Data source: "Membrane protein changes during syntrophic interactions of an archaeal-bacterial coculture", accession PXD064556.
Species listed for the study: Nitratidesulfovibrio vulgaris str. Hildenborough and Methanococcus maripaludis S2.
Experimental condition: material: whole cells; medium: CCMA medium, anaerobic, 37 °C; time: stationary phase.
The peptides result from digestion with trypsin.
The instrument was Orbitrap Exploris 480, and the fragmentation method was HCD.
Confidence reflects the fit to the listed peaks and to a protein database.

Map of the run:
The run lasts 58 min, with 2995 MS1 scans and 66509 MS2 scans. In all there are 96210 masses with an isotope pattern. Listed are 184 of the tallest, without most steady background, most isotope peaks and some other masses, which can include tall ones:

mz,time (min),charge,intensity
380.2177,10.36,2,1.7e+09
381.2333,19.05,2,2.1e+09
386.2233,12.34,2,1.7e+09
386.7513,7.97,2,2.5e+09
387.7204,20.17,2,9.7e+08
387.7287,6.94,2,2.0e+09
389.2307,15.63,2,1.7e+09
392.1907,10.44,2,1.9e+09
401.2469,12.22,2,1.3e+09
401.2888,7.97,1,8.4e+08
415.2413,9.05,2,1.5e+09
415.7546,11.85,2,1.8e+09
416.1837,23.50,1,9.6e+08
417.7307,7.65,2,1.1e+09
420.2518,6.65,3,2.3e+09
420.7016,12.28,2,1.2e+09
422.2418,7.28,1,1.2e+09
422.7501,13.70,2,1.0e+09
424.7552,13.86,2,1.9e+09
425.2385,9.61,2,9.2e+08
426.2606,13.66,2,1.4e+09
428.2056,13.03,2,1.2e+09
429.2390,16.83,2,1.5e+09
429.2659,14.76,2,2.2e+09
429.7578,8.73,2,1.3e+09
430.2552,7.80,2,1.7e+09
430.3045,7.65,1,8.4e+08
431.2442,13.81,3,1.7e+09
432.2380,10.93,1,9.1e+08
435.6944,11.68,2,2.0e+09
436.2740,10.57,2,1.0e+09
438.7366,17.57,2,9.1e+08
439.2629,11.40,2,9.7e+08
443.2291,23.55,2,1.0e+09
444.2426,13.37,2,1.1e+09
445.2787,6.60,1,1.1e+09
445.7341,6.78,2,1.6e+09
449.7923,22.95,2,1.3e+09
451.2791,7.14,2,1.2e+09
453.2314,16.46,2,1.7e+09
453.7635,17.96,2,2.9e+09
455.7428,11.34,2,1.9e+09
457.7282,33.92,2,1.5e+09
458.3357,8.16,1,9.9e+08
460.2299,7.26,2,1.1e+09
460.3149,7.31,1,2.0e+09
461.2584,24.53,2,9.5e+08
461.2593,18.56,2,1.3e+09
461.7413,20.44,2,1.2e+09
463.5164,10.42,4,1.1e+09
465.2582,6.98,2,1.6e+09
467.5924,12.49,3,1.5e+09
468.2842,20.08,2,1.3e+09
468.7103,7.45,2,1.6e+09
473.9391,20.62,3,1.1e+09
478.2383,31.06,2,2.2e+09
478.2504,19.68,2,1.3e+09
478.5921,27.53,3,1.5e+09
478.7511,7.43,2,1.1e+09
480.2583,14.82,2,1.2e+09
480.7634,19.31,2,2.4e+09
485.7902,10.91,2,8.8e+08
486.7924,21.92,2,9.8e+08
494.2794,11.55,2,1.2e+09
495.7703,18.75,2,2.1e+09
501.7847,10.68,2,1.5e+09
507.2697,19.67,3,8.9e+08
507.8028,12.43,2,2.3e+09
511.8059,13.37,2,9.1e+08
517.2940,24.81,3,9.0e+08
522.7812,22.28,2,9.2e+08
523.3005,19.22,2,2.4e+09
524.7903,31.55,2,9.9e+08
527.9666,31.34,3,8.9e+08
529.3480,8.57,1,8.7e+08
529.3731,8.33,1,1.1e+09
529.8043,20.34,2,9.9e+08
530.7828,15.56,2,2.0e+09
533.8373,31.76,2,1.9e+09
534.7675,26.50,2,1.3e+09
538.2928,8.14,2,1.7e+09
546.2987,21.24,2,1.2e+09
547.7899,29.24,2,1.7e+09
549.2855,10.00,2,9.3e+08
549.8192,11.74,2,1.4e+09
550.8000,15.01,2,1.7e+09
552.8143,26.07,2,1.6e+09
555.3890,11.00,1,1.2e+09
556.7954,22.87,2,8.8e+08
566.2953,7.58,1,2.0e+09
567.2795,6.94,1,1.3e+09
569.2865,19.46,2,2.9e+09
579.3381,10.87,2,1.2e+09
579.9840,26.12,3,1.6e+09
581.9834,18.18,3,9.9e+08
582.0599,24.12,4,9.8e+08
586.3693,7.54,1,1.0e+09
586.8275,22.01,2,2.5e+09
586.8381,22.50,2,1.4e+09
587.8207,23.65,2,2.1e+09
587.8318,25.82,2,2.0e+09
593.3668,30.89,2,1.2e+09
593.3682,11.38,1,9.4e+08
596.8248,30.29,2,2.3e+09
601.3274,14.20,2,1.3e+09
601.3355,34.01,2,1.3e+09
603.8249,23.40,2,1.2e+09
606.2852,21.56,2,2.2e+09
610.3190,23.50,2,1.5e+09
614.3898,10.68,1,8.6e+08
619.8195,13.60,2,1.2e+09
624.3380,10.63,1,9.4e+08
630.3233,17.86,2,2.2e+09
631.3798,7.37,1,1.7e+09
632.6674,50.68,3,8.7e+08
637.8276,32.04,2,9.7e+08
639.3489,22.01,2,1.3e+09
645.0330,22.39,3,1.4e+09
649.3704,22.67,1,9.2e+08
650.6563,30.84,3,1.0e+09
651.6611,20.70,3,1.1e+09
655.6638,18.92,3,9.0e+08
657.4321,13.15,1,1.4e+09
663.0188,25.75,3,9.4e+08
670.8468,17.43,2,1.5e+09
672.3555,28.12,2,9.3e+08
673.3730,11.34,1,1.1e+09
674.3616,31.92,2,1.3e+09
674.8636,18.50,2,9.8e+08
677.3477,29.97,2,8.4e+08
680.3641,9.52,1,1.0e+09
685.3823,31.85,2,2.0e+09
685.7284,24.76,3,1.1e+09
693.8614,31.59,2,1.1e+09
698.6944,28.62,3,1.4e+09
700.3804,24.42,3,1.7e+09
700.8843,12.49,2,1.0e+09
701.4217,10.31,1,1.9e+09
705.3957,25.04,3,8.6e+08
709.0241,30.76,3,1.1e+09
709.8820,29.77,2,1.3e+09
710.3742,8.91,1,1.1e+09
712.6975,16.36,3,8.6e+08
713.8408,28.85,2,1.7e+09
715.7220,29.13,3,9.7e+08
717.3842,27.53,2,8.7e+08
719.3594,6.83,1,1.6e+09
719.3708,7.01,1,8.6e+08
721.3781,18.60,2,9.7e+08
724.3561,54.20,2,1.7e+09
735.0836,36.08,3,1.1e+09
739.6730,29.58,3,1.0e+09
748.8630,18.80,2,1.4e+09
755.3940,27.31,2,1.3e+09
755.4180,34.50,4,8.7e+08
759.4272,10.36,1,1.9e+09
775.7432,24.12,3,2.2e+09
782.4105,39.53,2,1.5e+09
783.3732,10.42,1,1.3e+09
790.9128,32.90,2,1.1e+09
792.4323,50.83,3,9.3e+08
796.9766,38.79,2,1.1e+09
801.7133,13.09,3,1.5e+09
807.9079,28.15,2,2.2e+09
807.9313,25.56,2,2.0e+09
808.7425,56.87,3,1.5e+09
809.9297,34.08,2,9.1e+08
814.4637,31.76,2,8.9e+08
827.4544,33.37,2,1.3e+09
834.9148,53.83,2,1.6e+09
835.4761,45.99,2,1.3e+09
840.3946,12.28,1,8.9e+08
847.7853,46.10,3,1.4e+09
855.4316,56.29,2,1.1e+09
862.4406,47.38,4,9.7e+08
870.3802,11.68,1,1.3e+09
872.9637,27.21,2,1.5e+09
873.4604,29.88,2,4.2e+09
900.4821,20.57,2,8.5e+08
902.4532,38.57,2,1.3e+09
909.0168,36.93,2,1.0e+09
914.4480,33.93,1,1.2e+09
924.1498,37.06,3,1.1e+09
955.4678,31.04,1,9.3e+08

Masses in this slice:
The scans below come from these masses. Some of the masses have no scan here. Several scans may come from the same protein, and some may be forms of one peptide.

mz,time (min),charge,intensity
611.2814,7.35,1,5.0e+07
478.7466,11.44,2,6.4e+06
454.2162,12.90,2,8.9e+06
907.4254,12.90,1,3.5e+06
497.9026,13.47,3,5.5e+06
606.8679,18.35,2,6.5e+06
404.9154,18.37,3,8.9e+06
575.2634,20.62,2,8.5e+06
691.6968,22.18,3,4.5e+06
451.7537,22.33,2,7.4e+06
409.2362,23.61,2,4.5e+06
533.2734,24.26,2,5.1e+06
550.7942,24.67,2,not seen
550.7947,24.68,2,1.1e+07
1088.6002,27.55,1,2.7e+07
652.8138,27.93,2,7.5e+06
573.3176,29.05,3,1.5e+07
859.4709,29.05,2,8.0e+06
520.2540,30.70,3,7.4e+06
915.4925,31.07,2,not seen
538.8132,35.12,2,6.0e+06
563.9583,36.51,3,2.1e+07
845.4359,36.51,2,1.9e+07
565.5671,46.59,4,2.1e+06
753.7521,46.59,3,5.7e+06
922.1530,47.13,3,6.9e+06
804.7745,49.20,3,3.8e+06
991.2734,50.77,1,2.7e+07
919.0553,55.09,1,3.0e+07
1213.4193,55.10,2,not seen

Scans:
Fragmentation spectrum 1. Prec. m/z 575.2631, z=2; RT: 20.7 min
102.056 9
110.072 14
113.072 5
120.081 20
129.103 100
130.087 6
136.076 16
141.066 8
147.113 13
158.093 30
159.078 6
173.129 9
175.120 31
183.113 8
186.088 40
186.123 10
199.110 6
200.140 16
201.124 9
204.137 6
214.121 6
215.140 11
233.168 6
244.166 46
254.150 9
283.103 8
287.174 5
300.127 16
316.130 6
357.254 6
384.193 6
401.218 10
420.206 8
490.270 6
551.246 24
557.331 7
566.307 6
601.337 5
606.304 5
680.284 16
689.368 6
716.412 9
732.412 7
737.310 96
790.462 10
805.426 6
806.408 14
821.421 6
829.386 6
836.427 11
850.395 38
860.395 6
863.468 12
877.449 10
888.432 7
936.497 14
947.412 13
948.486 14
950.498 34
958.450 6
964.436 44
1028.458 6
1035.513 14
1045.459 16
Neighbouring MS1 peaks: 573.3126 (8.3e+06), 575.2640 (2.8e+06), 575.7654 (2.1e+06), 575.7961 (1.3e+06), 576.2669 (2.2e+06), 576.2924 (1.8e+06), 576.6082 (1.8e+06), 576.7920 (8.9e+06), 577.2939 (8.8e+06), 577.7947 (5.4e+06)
Top hit: NANLGEMMNR
Posterior probability: 99%
What each peak is: 102.06 [imm E] | 158.09 [a_2] | 175.12 [y_1] | 186.09 [b_2] | 283.10 [b_3-NH3] | 420.21 [y_3] | 551.25 [y_4] | 680.28 [y_5] | 737.31 [y_6] | 850.40 [y_7] | 947.41 [y_8-NH3] | 964.44 [y_8]

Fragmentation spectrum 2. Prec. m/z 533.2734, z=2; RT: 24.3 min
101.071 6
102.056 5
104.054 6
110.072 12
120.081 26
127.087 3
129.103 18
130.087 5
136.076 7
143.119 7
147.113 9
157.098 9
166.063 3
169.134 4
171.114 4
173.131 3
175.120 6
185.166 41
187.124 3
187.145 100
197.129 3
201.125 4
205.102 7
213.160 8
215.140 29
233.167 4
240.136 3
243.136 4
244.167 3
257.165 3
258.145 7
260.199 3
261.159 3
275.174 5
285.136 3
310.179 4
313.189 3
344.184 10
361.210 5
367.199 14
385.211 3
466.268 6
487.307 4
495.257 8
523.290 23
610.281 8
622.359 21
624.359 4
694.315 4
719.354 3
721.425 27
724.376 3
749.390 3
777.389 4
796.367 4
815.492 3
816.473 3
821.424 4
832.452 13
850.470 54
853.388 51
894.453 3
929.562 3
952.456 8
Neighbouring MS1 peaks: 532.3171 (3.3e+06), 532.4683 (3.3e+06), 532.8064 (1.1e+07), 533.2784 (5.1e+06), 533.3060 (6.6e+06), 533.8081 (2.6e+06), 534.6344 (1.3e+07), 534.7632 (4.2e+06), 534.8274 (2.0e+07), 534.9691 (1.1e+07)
Top hit: LVGWDGYQK
Posterior probability: 99%
What each peak is: 101.07 [imm Q] | 129.10 [y_1-H2O] | 130.09 [y_1-NH3] | 136.08 [imm Y] | 147.11 [y_1] | 185.17 [a_2] | 213.16 [b_2] | 258.15 [y_2-NH3] | 275.17 [y_2] | 495.26 [y_4] | 610.28 [y_5] | 796.37 [y_6] | 853.39 [y_7] | 952.46 [y_8]
Apparently also in the isolation window: TLEVVGVGYK (2+, m/z 532.81): 215.14 [b_2] | 310.18 [y_2] | 344.18 [b_3] | 367.20 [y_3] | 466.27 [y_4] | 523.29 [y_5] | 622.36 [y_6] | 721.43 [y_7] | 850.47 [y_8]

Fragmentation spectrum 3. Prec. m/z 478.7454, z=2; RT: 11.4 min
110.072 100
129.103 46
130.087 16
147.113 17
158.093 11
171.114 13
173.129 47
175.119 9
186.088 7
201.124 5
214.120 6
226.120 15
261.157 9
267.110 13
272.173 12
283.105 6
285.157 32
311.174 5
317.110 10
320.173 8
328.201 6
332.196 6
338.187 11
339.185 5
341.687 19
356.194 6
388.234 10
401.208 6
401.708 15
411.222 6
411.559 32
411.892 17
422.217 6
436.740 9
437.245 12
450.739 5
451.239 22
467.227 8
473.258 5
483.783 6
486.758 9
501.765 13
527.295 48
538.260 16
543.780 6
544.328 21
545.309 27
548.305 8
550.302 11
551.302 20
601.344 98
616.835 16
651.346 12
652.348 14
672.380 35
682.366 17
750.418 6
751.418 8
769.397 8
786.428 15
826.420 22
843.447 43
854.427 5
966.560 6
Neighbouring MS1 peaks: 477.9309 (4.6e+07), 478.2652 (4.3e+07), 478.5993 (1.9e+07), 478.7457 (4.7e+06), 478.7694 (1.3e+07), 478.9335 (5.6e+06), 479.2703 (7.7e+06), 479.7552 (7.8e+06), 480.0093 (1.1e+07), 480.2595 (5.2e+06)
Top hit: SDNLPASPR
Posterior probability: 90%
What each peak is: 158.09 [y_1-NH3] | 175.12 [y_1] | 272.17 [y_2] | 317.11 [b_3] | 527.30 [y_5]
Apparently also in the isolation window: SLHEALVHGGVANK (3+, m/z 477.93): 147.11 [y_1] | 201.12 [b_2] | 261.16 [y_2] | 332.20 [y_3] | 467.23 [b_4] | 538.26 [b_5] | 651.35 [b_6] | 682.37 [y_7] | 750.42 [b_7]

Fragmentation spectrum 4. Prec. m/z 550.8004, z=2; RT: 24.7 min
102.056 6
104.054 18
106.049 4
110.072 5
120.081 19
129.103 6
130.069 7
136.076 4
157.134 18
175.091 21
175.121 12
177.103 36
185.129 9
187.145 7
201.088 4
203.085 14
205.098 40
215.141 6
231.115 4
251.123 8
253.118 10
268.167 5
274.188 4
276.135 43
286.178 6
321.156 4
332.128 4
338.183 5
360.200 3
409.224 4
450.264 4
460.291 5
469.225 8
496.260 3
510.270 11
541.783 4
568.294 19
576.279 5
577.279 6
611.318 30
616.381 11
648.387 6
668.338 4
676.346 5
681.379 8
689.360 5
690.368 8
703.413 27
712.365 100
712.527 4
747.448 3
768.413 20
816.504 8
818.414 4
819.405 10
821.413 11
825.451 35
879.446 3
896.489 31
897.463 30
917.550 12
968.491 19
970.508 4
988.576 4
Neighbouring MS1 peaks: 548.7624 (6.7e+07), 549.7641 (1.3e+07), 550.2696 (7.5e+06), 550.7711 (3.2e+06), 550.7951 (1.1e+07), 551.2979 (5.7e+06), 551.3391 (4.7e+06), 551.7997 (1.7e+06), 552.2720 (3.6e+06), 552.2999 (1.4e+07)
Top hit: GFAITTTAYR
Posterior probability: 90%
What each peak is: 120.08 [imm F] | 136.08 [imm Y] | 157.13 [int. AI-CO] | 175.12 [y_1] | 177.10 [a_2] | 185.13 [int. AI] | 187.15 [int. IT-CO] | 205.10 [b_2] | 215.14 [int. IT] | 268.17 [int. AIT-H2O] | 276.14 [b_3] | 286.18 [int. AIT] | 321.16 [y_2-NH3] | 338.18 [y_2] | 409.22 [y_3] | 510.27 [y_4] | 541.78 [prec-H2O^2] | 611.32 [y_5] | 712.37 [y_6] | 825.45 [y_7] | 896.49 [y_8]

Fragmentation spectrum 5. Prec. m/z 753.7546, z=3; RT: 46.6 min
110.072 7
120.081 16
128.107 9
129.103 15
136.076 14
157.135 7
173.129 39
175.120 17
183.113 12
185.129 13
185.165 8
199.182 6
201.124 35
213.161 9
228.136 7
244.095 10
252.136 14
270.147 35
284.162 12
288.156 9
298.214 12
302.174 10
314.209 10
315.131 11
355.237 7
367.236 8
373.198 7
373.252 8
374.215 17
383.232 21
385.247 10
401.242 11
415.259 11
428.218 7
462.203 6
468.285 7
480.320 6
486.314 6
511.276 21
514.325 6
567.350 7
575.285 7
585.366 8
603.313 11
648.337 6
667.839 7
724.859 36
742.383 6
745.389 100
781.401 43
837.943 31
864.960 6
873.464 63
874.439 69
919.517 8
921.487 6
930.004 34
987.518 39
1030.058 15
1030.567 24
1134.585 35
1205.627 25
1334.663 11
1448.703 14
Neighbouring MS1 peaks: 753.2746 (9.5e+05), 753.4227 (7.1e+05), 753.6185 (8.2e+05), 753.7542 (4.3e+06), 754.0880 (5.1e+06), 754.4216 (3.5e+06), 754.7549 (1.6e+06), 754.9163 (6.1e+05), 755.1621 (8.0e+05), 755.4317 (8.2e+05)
Top hit: VTSLLALLNEAFIEPHHAQR
Posterior probability: 99%
What each peak is: 110.07 [imm H] | 120.08 [imm F] | 157.14 [int. LA-CO] | 173.13 [a_2] | 175.12 [y_1] | 183.11 [b_2-H2O] | 185.13 [int. LA] | 201.12 [b_2] | 228.14 [int. LN] | 244.10 [int. NE] | 270.15 [b_3-H2O] | 284.16 [int. TSL-H2O] | 288.16 [b_3] | 298.21 [int. LLA] | 302.17 [int. TSL] | 314.21 [int. SLL] | 315.13 [int. NEA] | 373.20 [y_6^2] | 374.22 [y_3] | 383.23 [b_4-H2O] | 385.25 [int. SLLA] | 401.24 [b_4] | 415.26 [int. TSLL] | 428.22 [int. LNEA] | 462.20 [int. NEAF] | 511.28 [y_4] | 514.33 [b_5] | 567.35 [b_6-H2O] | 585.37 [b_6] | 603.31 [y_10^2] | 648.34 [y_5] | 667.84 [y_11^2] | 724.86 [y_12^2] | 745.39 [y_6] | 781.40 [y_13^2] | 837.94 [y_14^2] | 873.46 [y_15^2] | 874.44 [y_7] | 921.49 [y_16-NH3^2] | 930.00 [y_16^2] | 987.52 [y_8] | 1030.06 [y_18^2] | 1030.57 [y_18^2+i] | 1134.59 [y_9] | 1205.63 [y_10] | 1334.66 [y_11] | 1448.70 [y_12]

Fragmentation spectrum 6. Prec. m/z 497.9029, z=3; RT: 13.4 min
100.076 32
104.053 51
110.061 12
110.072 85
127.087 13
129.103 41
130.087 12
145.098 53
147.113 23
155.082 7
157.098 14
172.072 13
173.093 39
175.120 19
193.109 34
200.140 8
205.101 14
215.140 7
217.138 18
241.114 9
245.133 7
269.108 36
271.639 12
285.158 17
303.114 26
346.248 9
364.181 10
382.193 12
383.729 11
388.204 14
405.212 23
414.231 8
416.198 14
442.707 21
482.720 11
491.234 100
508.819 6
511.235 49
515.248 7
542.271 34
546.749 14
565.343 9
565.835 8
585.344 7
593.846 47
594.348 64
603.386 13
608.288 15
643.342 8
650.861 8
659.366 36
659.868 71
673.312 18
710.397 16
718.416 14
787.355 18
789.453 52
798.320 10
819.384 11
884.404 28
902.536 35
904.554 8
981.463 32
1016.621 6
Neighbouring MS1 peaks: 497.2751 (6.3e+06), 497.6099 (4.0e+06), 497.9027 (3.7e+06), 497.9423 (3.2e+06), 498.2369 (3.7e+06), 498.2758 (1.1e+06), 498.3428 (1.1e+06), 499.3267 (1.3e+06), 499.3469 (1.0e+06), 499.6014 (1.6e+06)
Top hit: HMIEPPNMHTER
Posterior probability: 99%
What each peak is: 104.05 [imm M] | 110.07 [imm H] | 175.12 [y_1] | 217.14 [int. MI-CO] | 241.11 [a_2] | 245.13 [int. MI] | 269.11 [b_2] | 271.64 [y_4^2] | 364.18 [b_3-H2O] | 382.19 [b_3] | 405.21 [y_3] | 442.71 [y_7^2] | 482.72 [y_8-NH3^2] | 491.23 [y_8^2] | 511.24 [b_4] | 542.27 [y_4] | 546.75 [y_9-H2O^2] | 608.29 [b_5] | 673.31 [y_5] | 787.36 [y_6] | 819.38 [b_7] | 884.40 [y_7] | 981.46 [y_8]
Apparently also in the isolation window: ATMGNLIADKEAKK (3+, m/z 497.27): 147.11 [y_1] | 173.09 [b_2] | 346.25 [y_3] | 603.39 [y_5] | 718.42 [y_6] | 789.45 [y_7] | 902.54 [y_8]

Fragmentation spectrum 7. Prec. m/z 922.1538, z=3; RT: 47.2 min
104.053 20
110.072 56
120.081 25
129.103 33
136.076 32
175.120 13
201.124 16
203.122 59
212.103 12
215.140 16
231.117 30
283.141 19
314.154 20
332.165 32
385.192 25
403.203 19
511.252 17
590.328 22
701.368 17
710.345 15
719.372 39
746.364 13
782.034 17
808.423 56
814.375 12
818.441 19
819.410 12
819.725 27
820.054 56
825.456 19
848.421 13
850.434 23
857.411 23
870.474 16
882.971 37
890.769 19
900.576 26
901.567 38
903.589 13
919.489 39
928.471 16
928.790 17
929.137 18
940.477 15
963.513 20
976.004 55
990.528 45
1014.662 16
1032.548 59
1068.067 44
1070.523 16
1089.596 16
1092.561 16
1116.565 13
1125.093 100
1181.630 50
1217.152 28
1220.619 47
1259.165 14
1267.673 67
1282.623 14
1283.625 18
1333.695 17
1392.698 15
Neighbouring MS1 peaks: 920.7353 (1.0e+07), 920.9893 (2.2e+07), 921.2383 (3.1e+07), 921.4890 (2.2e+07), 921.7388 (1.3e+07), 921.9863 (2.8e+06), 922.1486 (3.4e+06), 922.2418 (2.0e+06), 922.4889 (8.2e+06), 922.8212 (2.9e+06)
Top hit: MVTALNAIADDRFSGLVATVESINTR
Posterior probability: 99%
What each peak is: 104.05 [imm M] | 120.08 [imm F] | 175.12 [y_1] | 201.12 [int. VT] | 203.12 [a_2] | 231.12 [b_2] | 314.15 [b_3-H2O] | 332.17 [b_3] | 385.19 [b_4-H2O] | 403.20 [b_4] | 590.33 [y_5] | 701.37 [b_7] | 719.37 [y_6] | 818.44 [y_7] | 825.46 [y_15^2] | 882.97 [y_16^2] | 919.49 [y_8] | 940.48 [y_17^2] | 976.00 [y_18^2] | 990.53 [y_9] | 1032.55 [y_19^2] | 1068.07 [y_20^2] | 1089.60 [y_10] | 1116.57 [y_21-NH3^2] | 1125.09 [y_21^2] | 1181.63 [y_22^2] | 1217.15 [y_23^2] | 1259.17 [y_24-NH3^2] | 1267.67 [y_24^2]
Apparently also in the isolation window: DLPNAIQELSASLTSER (2+, m/z 922.48): 511.25 [b_5] | 850.43 [y_8] | 963.51 [y_9] | 1092.56 [y_10] | 1220.62 [y_11] | 1333.70 [y_12]

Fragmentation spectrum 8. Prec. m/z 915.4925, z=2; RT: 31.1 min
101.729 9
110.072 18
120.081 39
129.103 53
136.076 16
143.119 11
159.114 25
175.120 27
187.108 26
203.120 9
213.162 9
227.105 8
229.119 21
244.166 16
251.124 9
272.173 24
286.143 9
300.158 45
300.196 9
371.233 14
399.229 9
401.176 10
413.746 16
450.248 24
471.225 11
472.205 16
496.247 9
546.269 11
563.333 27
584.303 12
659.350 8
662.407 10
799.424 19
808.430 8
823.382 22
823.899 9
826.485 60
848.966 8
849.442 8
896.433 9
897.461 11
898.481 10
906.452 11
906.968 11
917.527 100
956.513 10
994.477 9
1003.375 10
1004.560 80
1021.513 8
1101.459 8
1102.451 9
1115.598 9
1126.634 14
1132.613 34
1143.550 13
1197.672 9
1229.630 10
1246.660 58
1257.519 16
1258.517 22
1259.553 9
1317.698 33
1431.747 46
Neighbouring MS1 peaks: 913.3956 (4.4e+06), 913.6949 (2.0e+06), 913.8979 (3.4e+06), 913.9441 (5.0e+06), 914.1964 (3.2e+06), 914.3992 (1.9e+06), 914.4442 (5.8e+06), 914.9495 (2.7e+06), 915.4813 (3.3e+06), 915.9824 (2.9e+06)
Top hit: IDAVNANQSPSAVLGFAR
Posterior probability: 90%
What each peak is: 120.08 [imm F] | 175.12 [y_1] | 213.16 [int. VL] | 229.12 [b_2] | 286.14 [int. DAV] | 300.16 [b_3] | 371.23 [a_4] | 399.23 [b_4] | 450.25 [y_4] | 496.25 [b_5-NH3] | 563.33 [y_5] | 584.30 [b_6] | 659.35 [y_13^2] | 662.41 [y_6] | 906.97 [prec-NH3^2] | 917.53 [y_9] | 1004.56 [y_10] | 1115.60 [y_11-NH3] | 1132.61 [y_11] | 1229.63 [y_12-NH3] | 1246.66 [y_12] | 1317.70 [y_13] | 1431.75 [y_14]

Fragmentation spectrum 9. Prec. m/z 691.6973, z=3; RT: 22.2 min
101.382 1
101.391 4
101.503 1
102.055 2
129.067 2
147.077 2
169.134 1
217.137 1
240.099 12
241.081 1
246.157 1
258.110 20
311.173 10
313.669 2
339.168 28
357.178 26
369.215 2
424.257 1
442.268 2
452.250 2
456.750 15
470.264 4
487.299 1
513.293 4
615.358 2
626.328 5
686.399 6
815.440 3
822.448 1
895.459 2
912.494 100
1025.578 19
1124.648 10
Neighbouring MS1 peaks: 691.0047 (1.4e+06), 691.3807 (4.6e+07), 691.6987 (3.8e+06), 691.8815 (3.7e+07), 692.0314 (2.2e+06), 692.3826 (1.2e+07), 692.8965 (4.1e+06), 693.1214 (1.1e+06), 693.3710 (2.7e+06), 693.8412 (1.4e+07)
Top hit: LMPALHGGGTVESPVPPEQR selected as M+1
Posterior probability: 50%
What each peak is: 102.06 [imm E] | 217.14 [a_2] | 313.67 [y_5^2] | 626.33 [y_5] | 822.45 [y_7]

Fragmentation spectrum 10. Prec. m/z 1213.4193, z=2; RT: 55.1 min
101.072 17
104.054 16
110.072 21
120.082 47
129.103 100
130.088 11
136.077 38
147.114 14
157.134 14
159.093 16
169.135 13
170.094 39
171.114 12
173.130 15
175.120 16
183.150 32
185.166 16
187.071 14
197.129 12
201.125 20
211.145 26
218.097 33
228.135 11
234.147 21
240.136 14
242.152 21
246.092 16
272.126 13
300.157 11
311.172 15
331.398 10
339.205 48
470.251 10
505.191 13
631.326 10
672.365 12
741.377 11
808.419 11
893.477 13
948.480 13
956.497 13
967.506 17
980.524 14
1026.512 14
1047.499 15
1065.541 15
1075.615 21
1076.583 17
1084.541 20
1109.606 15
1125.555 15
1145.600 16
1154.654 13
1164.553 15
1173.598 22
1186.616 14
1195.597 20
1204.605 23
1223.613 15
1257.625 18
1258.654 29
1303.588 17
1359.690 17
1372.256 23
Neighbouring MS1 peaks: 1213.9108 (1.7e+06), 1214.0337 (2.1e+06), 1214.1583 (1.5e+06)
Top hit: no reliable match

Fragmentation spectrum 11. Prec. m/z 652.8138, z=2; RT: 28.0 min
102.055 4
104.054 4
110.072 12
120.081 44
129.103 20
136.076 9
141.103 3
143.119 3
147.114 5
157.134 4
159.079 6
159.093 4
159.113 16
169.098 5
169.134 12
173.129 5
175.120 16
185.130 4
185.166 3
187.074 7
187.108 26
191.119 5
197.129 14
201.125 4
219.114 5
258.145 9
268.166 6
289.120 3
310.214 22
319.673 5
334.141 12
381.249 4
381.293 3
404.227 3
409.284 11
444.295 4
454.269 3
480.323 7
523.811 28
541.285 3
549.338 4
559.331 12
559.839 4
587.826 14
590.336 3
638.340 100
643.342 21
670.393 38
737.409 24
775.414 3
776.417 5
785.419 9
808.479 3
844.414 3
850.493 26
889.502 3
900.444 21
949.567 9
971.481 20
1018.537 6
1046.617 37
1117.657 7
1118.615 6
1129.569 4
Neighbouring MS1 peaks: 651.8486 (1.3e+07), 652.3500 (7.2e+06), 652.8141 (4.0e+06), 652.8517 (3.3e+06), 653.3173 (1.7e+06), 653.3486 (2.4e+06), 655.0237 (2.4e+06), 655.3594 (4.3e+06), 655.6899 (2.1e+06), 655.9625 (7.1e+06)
Top hit: DAFADDPEGLVR
Posterior probability: 99%
What each peak is: 102.06 [imm E] | 120.08 [imm F] | 159.08 [a_2] | 175.12 [y_1] | 187.07 [b_2] | 334.14 [b_3] | 444.30 [y_4] | 670.39 [y_6] | 785.42 [y_7] | 900.44 [y_8] | 971.48 [y_9]

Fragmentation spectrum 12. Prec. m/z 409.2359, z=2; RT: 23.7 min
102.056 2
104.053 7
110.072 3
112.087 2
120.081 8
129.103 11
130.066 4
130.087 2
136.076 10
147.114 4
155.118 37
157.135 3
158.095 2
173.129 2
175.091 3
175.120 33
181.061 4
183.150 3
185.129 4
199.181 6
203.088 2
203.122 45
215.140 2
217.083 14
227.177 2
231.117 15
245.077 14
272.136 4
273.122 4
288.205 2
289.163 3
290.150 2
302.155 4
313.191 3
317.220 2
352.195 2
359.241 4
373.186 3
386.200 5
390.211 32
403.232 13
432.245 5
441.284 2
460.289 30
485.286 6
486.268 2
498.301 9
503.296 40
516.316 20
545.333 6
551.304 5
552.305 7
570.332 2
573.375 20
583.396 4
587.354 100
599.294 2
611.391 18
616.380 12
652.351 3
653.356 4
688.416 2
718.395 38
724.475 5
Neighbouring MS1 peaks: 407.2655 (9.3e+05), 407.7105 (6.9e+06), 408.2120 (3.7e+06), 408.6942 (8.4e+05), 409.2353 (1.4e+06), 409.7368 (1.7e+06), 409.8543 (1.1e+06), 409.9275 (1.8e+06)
Top hit: VMALLDR
Posterior probability: 99%
What each peak is: 104.05 [imm M] | 112.09 [imm R-NH3] | 157.14 [int. AL-CO] | 158.10 [y_1-NH3] | 175.09 [int. MA-CO] | 175.12 [y_1] | 185.13 [int. AL] | 199.18 [int. LL-CO] | 203.09 [int. MA] | 203.12 [a_2] | 227.18 [int. LL] | 231.12 [b_2] | 272.14 [y_2-H2O] | 273.12 [y_2-NH3] | 290.15 [y_2] | 302.16 [b_3] | 403.23 [y_3] | 498.30 [y_4-H2O] | 516.32 [y_4] | 570.33 [y_5-NH3] | 587.35 [y_5] | 718.40 [y_6]

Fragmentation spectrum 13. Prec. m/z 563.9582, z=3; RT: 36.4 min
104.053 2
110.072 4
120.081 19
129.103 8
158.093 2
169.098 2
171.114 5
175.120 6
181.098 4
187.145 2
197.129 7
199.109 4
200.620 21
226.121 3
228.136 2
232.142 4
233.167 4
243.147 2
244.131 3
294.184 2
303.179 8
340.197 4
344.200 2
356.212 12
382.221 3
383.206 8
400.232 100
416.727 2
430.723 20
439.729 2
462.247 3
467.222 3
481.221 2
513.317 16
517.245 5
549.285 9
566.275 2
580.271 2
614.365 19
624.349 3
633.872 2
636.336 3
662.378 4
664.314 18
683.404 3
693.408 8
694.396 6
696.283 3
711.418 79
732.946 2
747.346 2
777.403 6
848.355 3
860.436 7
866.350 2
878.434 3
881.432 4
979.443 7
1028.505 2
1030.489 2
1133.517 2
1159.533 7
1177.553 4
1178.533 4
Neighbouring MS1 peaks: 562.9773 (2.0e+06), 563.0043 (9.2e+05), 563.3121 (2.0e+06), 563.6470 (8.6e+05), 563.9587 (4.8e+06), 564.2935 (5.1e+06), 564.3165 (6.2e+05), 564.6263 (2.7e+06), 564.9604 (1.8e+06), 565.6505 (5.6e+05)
Top hit: GPRPIDMGGFLSVMGR
Posterior probability: 90%
What each peak is: 104.05 [imm M] | 120.08 [imm F] | 158.09 [y_1-NH3] | 175.12 [y_1] | 232.14 [y_2] | 462.25 [y_4] | 549.29 [y_5] | 662.38 [y_6] | 881.43 [b_9] | 1028.51 [b_10]

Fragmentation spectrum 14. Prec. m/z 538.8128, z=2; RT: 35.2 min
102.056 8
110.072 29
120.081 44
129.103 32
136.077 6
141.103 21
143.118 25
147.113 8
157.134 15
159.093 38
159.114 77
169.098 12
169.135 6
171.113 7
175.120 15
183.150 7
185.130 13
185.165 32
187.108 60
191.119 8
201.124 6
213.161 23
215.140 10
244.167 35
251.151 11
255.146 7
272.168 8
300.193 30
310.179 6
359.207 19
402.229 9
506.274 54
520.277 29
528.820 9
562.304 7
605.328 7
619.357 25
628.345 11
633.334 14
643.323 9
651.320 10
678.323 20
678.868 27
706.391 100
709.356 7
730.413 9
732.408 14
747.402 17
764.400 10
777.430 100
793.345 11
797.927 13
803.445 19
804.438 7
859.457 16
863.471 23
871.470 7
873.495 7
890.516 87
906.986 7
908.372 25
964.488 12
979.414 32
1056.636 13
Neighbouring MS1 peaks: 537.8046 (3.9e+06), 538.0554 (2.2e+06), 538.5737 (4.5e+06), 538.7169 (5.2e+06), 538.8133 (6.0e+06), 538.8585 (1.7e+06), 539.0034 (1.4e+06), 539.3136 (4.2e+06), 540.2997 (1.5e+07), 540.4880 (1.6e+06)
Top hit: SVLASIFSPR
Posterior probability: 99%
What each peak is: 120.08 [imm F] | 157.13 [int. LA-CO] | 159.11 [a_2] | 169.10 [b_2-H2O] | 175.12 [y_1] | 185.13 [int. LA] | 185.17 [int. VL-CO] | 187.11 [b_2] | 201.12 [int. SI] | 213.16 [int. VL] | 255.15 [y_2-NH3] | 300.19 [b_3] | 359.21 [y_3] | 506.27 [y_4] | 619.36 [y_5] | 706.39 [y_6] | 777.43 [y_7] | 873.50 [y_8-NH3] | 890.52 [y_8]

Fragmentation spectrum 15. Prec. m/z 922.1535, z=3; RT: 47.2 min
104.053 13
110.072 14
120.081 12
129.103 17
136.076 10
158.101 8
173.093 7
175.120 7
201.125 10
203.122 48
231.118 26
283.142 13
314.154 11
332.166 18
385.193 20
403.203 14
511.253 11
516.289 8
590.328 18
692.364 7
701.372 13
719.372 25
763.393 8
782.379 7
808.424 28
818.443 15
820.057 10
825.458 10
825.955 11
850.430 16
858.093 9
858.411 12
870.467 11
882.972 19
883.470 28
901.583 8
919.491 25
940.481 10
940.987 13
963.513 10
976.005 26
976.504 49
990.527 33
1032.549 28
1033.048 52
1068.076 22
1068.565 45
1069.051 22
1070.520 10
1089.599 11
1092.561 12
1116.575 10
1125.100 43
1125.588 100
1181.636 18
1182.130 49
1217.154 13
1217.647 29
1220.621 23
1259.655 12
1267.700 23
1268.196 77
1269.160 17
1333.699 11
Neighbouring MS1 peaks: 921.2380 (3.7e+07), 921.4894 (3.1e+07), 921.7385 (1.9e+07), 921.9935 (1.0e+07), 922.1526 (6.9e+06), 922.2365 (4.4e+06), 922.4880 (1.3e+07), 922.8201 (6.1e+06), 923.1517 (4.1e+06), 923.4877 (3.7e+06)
The same precursor as scan 7 and at about the same time. The peaks in common include scan 7's y_16^2, y_17^2, y_18^2, y_19^2, y_20^2, y_21^2, y_22^2 and y_23^2.
Top hit: MVTALNAIADDRFSGLVATVESINTR
Posterior probability: 99%
What each peak is: 104.05 [imm M] | 120.08 [imm F] | 175.12 [y_1] | 203.12 [a_2] | 231.12 [b_2] | 314.15 [b_3-H2O] | 332.17 [b_3] | 385.19 [b_4-H2O] | 403.20 [b_4] | 516.29 [b_5] | 590.33 [y_5] | 701.37 [b_7] | 719.37 [y_6] | 818.44 [y_7] | 825.46 [y_15^2] | 825.96 [y_15^2+i] | 882.97 [y_16^2] | 883.47 [y_16^2+i] | 919.49 [y_8] | 940.48 [y_17^2] | 940.99 [y_17^2+i] | 976.01 [y_18^2] | 976.50 [y_18^2+i] | 990.53 [y_9] | 1032.55 [y_19^2] | 1033.05 [y_19^2+i] | 1068.08 [y_20^2] | 1089.60 [y_10] | 1116.58 [y_21-NH3^2] | 1125.10 [y_21^2] | 1181.64 [y_22^2] | 1217.15 [y_23^2] | 1217.65 [y_23^2+i]
Apparently also in the isolation window: DLPNAIQELSASLTSER (2+, m/z 922.48): 511.25 [b_5] | 692.36 [y_6] | 850.43 [y_8] | 963.51 [y_9] | 1092.56 [y_10] | 1220.62 [y_11] | 1333.70 [y_12]

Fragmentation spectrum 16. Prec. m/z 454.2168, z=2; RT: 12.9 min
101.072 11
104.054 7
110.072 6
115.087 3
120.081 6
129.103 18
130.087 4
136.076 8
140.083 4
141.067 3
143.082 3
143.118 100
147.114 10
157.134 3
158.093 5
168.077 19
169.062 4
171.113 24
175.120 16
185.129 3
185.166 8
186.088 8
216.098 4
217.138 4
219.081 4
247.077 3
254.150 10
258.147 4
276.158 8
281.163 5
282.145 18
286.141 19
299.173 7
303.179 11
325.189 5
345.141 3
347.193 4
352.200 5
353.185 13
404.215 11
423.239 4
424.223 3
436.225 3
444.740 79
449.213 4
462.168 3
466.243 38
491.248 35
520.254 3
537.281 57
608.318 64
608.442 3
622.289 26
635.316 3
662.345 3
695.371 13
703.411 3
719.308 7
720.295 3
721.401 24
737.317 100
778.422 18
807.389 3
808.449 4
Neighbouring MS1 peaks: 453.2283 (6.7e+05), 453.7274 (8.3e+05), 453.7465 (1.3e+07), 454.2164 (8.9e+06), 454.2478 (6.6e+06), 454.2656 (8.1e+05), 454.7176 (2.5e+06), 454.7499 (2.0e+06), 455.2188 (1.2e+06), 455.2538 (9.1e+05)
Top hit: GLDMSGAEK
Posterior probability: 99%
What each peak is: 104.05 [imm M] | 129.10 [y_1-H2O] | 130.09 [y_1-NH3] | 143.12 [a_2] | 147.11 [y_1] | 171.11 [b_2] | 216.10 [int. SGA] | 258.15 [a_3] | 276.16 [y_2] | 286.14 [b_3] | 345.14 [int. SGAE] | 347.19 [y_3] | 404.22 [y_4] | 491.25 [y_5] | 622.29 [y_6] | 719.31 [y_7-H2O] | 720.30 [y_7-NH3] | 737.32 [y_7]

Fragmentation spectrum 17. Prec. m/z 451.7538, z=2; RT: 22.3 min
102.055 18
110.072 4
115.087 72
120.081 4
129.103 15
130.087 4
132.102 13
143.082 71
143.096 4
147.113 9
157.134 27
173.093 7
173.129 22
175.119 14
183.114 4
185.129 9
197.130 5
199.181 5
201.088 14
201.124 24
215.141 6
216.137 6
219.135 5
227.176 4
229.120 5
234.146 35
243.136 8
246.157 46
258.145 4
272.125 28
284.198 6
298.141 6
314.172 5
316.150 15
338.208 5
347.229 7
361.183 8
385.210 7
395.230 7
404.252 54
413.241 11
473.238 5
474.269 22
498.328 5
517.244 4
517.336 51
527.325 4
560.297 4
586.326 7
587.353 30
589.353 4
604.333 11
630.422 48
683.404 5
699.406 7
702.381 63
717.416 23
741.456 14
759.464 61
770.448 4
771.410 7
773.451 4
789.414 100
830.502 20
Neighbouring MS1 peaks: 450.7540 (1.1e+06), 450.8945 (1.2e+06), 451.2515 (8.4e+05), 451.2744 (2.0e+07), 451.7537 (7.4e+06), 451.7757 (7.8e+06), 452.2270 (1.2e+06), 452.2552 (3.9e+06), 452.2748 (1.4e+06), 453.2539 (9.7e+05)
Top hit: ISDILDAR
Posterior probability: 99%
What each peak is: 173.13 [a_2] | 175.12 [y_1] | 183.11 [b_2-H2O] | 201.12 [b_2] | 246.16 [y_2] | 298.14 [b_3-H2O] | 316.15 [b_3] | 361.18 [y_3] | 413.24 [int. ILDA] | 474.27 [y_4] | 587.35 [y_5] | 702.38 [y_6] | 771.41 [y_7-H2O] | 789.41 [y_7]

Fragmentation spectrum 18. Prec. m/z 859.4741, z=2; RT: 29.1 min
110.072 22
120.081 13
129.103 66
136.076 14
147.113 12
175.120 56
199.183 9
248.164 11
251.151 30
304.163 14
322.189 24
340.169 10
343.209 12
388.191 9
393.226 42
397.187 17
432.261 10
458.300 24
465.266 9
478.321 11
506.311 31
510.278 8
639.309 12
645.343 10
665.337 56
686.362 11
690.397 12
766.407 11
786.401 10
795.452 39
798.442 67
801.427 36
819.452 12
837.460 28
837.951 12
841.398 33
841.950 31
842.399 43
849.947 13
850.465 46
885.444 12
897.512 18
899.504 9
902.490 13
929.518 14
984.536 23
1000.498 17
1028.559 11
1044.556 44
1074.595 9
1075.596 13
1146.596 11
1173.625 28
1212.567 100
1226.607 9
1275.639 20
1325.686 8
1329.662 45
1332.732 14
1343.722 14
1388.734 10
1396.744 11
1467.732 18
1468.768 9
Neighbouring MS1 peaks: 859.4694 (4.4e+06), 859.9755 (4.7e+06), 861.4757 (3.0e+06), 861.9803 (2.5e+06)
Top hit: TVLNVTRDELPSAFR
Posterior probability: 90%
What each peak is: 120.08 [imm F] | 175.12 [y_1] | 322.19 [y_2] | 393.23 [y_3] | 690.40 [y_6] | 801.43 [y_7-H2O] | 850.47 [prec-H2O^2] | 899.50 [b_8] | 1396.74 [b_13]

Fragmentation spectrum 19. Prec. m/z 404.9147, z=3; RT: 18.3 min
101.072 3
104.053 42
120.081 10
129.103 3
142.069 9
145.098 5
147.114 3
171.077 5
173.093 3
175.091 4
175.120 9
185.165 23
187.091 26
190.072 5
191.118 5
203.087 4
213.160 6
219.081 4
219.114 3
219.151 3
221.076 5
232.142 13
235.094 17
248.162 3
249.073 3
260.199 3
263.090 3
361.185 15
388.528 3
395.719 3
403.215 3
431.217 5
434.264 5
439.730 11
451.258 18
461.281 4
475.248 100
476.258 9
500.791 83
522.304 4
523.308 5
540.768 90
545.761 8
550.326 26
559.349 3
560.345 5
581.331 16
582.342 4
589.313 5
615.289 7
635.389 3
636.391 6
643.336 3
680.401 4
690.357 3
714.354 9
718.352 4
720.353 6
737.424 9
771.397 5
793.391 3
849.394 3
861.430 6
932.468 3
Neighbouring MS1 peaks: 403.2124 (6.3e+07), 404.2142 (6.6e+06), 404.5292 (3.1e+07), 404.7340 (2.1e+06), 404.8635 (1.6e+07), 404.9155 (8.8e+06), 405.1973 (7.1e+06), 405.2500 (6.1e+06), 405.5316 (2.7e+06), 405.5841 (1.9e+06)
Top hit: LVVLQTRPMR
Posterior probability: 90%
What each peak is: 101.07 [imm Q] | 104.05 [imm M] | 175.12 [y_1] | 185.17 [a_2] | 213.16 [b_2] | 403.22 [y_3] | 451.26 [y_7^2] | 500.79 [y_8^2] | 550.33 [y_9^2] | 643.34 [y_5-NH3] | 771.40 [y_6-NH3]

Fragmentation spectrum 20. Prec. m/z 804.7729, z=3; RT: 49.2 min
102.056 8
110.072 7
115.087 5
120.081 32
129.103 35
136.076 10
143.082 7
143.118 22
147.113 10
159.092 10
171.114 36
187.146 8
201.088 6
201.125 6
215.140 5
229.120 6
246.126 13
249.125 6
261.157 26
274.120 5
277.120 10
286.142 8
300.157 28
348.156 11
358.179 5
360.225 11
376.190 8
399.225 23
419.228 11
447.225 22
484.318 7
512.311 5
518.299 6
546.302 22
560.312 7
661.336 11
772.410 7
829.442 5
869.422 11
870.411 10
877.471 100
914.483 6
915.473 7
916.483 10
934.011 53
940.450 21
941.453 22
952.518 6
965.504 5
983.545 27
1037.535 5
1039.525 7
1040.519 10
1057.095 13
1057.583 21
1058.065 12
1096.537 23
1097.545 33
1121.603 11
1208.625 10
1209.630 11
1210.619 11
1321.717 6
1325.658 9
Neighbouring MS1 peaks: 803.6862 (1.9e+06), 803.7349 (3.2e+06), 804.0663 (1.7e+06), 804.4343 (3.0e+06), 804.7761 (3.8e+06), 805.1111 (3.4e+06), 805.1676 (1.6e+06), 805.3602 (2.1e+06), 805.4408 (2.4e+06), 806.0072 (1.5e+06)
Top hit: VAEFVLPLAEVNRDVVDWVGGK
Posterior probability: 99%
What each peak is: 102.06 [imm E] | 120.08 [imm F] | 129.10 [y_1-H2O] | 143.12 [a_2] | 147.11 [y_1] | 159.09 [imm W] | 171.11 [b_2] | 201.09 [int. AE] | 201.13 [int. EV-CO] | 229.12 [int. EV] | 249.13 [int. EF-CO] | 261.16 [y_3] | 277.12 [int. EF] | 300.16 [b_3] | 348.16 [int. AEF] | 358.18 [int. EFV-H2O] | 360.23 [y_4] | 376.19 [int. EFV] | 419.23 [a_4] | 447.23 [b_4] | 518.30 [a_5] | 546.30 [b_5] | 661.34 [y_6] | 772.41 [y_14^2] | 877.47 [y_16^2] | 934.01 [b_17^2] | 983.55 [y_18^2] | 1121.60 [y_20^2]
Apparently also in the isolation window: LGLDLGVASFEDMLK (2+, m/z 804.43): 399.23 [b_4] | 512.31 [b_5] | 940.45 [y_8] | 1039.53 [y_9] | 1096.54 [y_10] | 1209.63 [y_11]

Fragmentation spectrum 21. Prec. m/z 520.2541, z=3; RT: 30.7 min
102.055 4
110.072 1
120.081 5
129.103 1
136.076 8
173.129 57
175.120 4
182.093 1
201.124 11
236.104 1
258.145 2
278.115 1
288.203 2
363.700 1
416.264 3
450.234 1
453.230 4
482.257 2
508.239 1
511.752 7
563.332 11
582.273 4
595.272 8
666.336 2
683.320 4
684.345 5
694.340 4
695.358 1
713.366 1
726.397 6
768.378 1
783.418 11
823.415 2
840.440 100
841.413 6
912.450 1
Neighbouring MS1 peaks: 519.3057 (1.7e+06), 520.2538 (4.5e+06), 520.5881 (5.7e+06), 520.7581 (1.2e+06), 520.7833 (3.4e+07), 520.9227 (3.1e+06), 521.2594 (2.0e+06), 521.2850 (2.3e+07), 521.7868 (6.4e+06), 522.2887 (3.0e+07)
Top hit: LVHEFSYTEMFR
Posterior probability: 90%
What each peak is: 102.06 [imm E] | 110.07 [imm H] | 120.08 [imm F] | 136.08 [imm Y] | 175.12 [y_1] | 453.23 [y_3] | 582.27 [y_4] | 683.32 [y_5] | 695.36 [b_6-H2O] | 713.37 [b_6]
Apparently also in the isolation window: SLGGYFQLR (2+, m/z 520.78): 201.12 [b_2] | 258.15 [b_3] | 288.20 [y_2] | 416.26 [y_3] | 563.33 [y_4] | 726.40 [y_5] | 783.42 [y_6] | 840.44 [y_7]

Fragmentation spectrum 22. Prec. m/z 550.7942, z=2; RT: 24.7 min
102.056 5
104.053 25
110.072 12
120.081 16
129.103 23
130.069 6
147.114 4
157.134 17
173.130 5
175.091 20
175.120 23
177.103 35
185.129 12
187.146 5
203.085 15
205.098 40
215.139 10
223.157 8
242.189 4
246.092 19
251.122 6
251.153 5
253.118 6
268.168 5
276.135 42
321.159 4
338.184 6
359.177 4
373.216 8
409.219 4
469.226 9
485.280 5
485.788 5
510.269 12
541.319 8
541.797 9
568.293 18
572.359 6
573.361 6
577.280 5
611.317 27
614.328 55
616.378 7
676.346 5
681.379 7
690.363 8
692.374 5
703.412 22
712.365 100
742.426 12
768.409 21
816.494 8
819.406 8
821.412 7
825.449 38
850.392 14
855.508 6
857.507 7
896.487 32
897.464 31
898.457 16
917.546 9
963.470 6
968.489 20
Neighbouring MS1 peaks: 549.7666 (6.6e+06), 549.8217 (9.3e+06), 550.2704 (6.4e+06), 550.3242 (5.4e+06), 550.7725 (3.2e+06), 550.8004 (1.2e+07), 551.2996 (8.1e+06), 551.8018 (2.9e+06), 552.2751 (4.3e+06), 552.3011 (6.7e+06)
Same precursor as scan 4 and at about the same time. Recurring here: scan 4's y_1, y_2, y_3, y_4, y_5, y_6, y_7 and y_8.
Top hit: GFAITTTAYR
Posterior probability: 99%
What each peak is: 120.08 [imm F] | 157.13 [int. AI-CO] | 175.12 [y_1] | 177.10 [a_2] | 185.13 [int. AI] | 187.15 [int. IT-CO] | 205.10 [b_2] | 215.14 [int. IT] | 276.14 [b_3] | 321.16 [y_2-NH3] | 338.18 [y_2] | 409.22 [y_3] | 510.27 [y_4] | 611.32 [y_5] | 712.37 [y_6] | 825.45 [y_7] | 896.49 [y_8]

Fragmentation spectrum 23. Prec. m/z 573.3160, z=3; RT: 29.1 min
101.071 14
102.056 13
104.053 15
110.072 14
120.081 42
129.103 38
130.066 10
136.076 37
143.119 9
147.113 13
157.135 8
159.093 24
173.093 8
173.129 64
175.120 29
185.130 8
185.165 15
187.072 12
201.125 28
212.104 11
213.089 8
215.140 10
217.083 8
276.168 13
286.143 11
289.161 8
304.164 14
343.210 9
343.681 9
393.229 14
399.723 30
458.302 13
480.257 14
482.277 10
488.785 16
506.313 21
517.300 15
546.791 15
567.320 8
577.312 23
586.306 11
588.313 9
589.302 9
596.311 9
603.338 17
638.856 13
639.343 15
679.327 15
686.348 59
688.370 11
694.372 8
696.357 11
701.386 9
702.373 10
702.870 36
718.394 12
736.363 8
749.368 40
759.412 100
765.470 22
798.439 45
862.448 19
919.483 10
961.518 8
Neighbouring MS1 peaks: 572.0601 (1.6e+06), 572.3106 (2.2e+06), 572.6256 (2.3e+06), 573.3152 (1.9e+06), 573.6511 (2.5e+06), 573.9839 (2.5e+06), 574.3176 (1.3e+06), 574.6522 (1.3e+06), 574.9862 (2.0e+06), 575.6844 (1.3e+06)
Top hit: TVLNVTRDELPSAFR
Posterior probability: 99%
What each peak is: 102.06 [imm E] | 120.08 [imm F] | 173.13 [a_2] | 175.12 [y_1] | 201.13 [b_2] | 289.16 [y_5^2] | 393.23 [y_3] | 480.26 [y_4] | 577.31 [y_5] | 596.31 [y_10^2] | 702.87 [y_12^2] | 759.41 [y_13^2]

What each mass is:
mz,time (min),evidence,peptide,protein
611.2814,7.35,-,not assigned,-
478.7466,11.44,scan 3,SDNLPASPR,Phosphoenolpyruvate synthase (Q72FR1)
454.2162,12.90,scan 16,GLDMSGAEK,Uncharacterized protein (Q72D95)
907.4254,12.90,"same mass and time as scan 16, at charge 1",GLDMSGAEK,Uncharacterized protein (Q72D95)
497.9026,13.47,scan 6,HMIEPPNMHTER,Phosphoenolpyruvate synthase (Q72FR1)
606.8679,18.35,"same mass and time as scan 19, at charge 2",LVVLQTRPMR,Phosphoenolpyruvate synthase (Q72FR1)
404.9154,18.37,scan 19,LVVLQTRPMR,Phosphoenolpyruvate synthase (Q72FR1)
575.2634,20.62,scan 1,NANLGEMMNR,Phosphoenolpyruvate synthase (Q72FR1)
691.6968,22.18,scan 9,LMPALHGGGTVESPVPPEQR selected as M+1 (uncertain),"Phosphoenolpyruvate synthase (Q72FR1), if the peptide is right"
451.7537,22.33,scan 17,ISDILDAR,Phosphoenolpyruvate synthase (Q72FR1)
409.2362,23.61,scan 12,VMALLDR,Uncharacterized protein (Q72D95)
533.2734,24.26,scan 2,LVGWDGYQK,Uncharacterized protein (Q72D95)
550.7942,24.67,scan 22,GFAITTTAYR,Phosphoenolpyruvate synthase (Q72FR1)
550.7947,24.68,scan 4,GFAITTTAYR,Phosphoenolpyruvate synthase (Q72FR1)
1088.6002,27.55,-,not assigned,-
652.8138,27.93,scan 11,DAFADDPEGLVR,Phosphoenolpyruvate synthase (Q72FR1)
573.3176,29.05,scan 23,TVLNVTRDELPSAFR,Phosphoenolpyruvate synthase (Q72FR1)
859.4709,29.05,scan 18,TVLNVTRDELPSAFR,Phosphoenolpyruvate synthase (Q72FR1)
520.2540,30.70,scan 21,LVHEFSYTEMFR,Phosphoenolpyruvate synthase (Q72FR1)
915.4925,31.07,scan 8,IDAVNANQSPSAVLGFAR,Uncharacterized protein (Q72D95)
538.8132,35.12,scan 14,SVLASIFSPR,Phosphoenolpyruvate synthase (Q72FR1)
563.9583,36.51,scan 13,GPRPIDMGGFLSVMGR,Phosphoenolpyruvate synthase (Q72FR1)
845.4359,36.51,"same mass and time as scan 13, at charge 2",GPRPIDMGGFLSVMGR,Phosphoenolpyruvate synthase (Q72FR1)
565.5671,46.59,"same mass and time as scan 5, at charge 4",VTSLLALLNEAFIEPHHAQR,Uncharacterized protein (Q72D95)
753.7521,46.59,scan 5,VTSLLALLNEAFIEPHHAQR,Uncharacterized protein (Q72D95)
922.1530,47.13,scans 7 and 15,MVTALNAIADDRFSGLVATVESINTR,Phosphoenolpyruvate synthase (Q72FR1)
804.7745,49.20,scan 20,VAEFVLPLAEVNRDVVDWVGGK,Phosphoenolpyruvate synthase (Q72FR1)
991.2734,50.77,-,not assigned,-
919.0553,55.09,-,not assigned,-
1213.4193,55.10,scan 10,not assigned,-

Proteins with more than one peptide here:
- Scans 1, 3, 4, 6, 7, 11, 13, 14, 15, 17, 18, 19, 20, 21, 22 and 23: 13 peptides of Phosphoenolpyruvate synthase (DVU_0152, Q72FR1, Nitratidesulfovibrio vulgaris). These scans cover residues 79-112, 117-148, 156-165, 183-194, 252-276, 425-434, 440-448, 618-629 and 695-722 of its 853 residues. Scan 9 may belong here too.
- Scans 2, 5, 8, 12 and 16: 5 peptides of Uncharacterized protein (DVU_1034, Q72D95, Nitratidesulfovibrio vulgaris). These scans cover residues 52-71, 142-150, 159-185 and 247-253 of its 261 residues.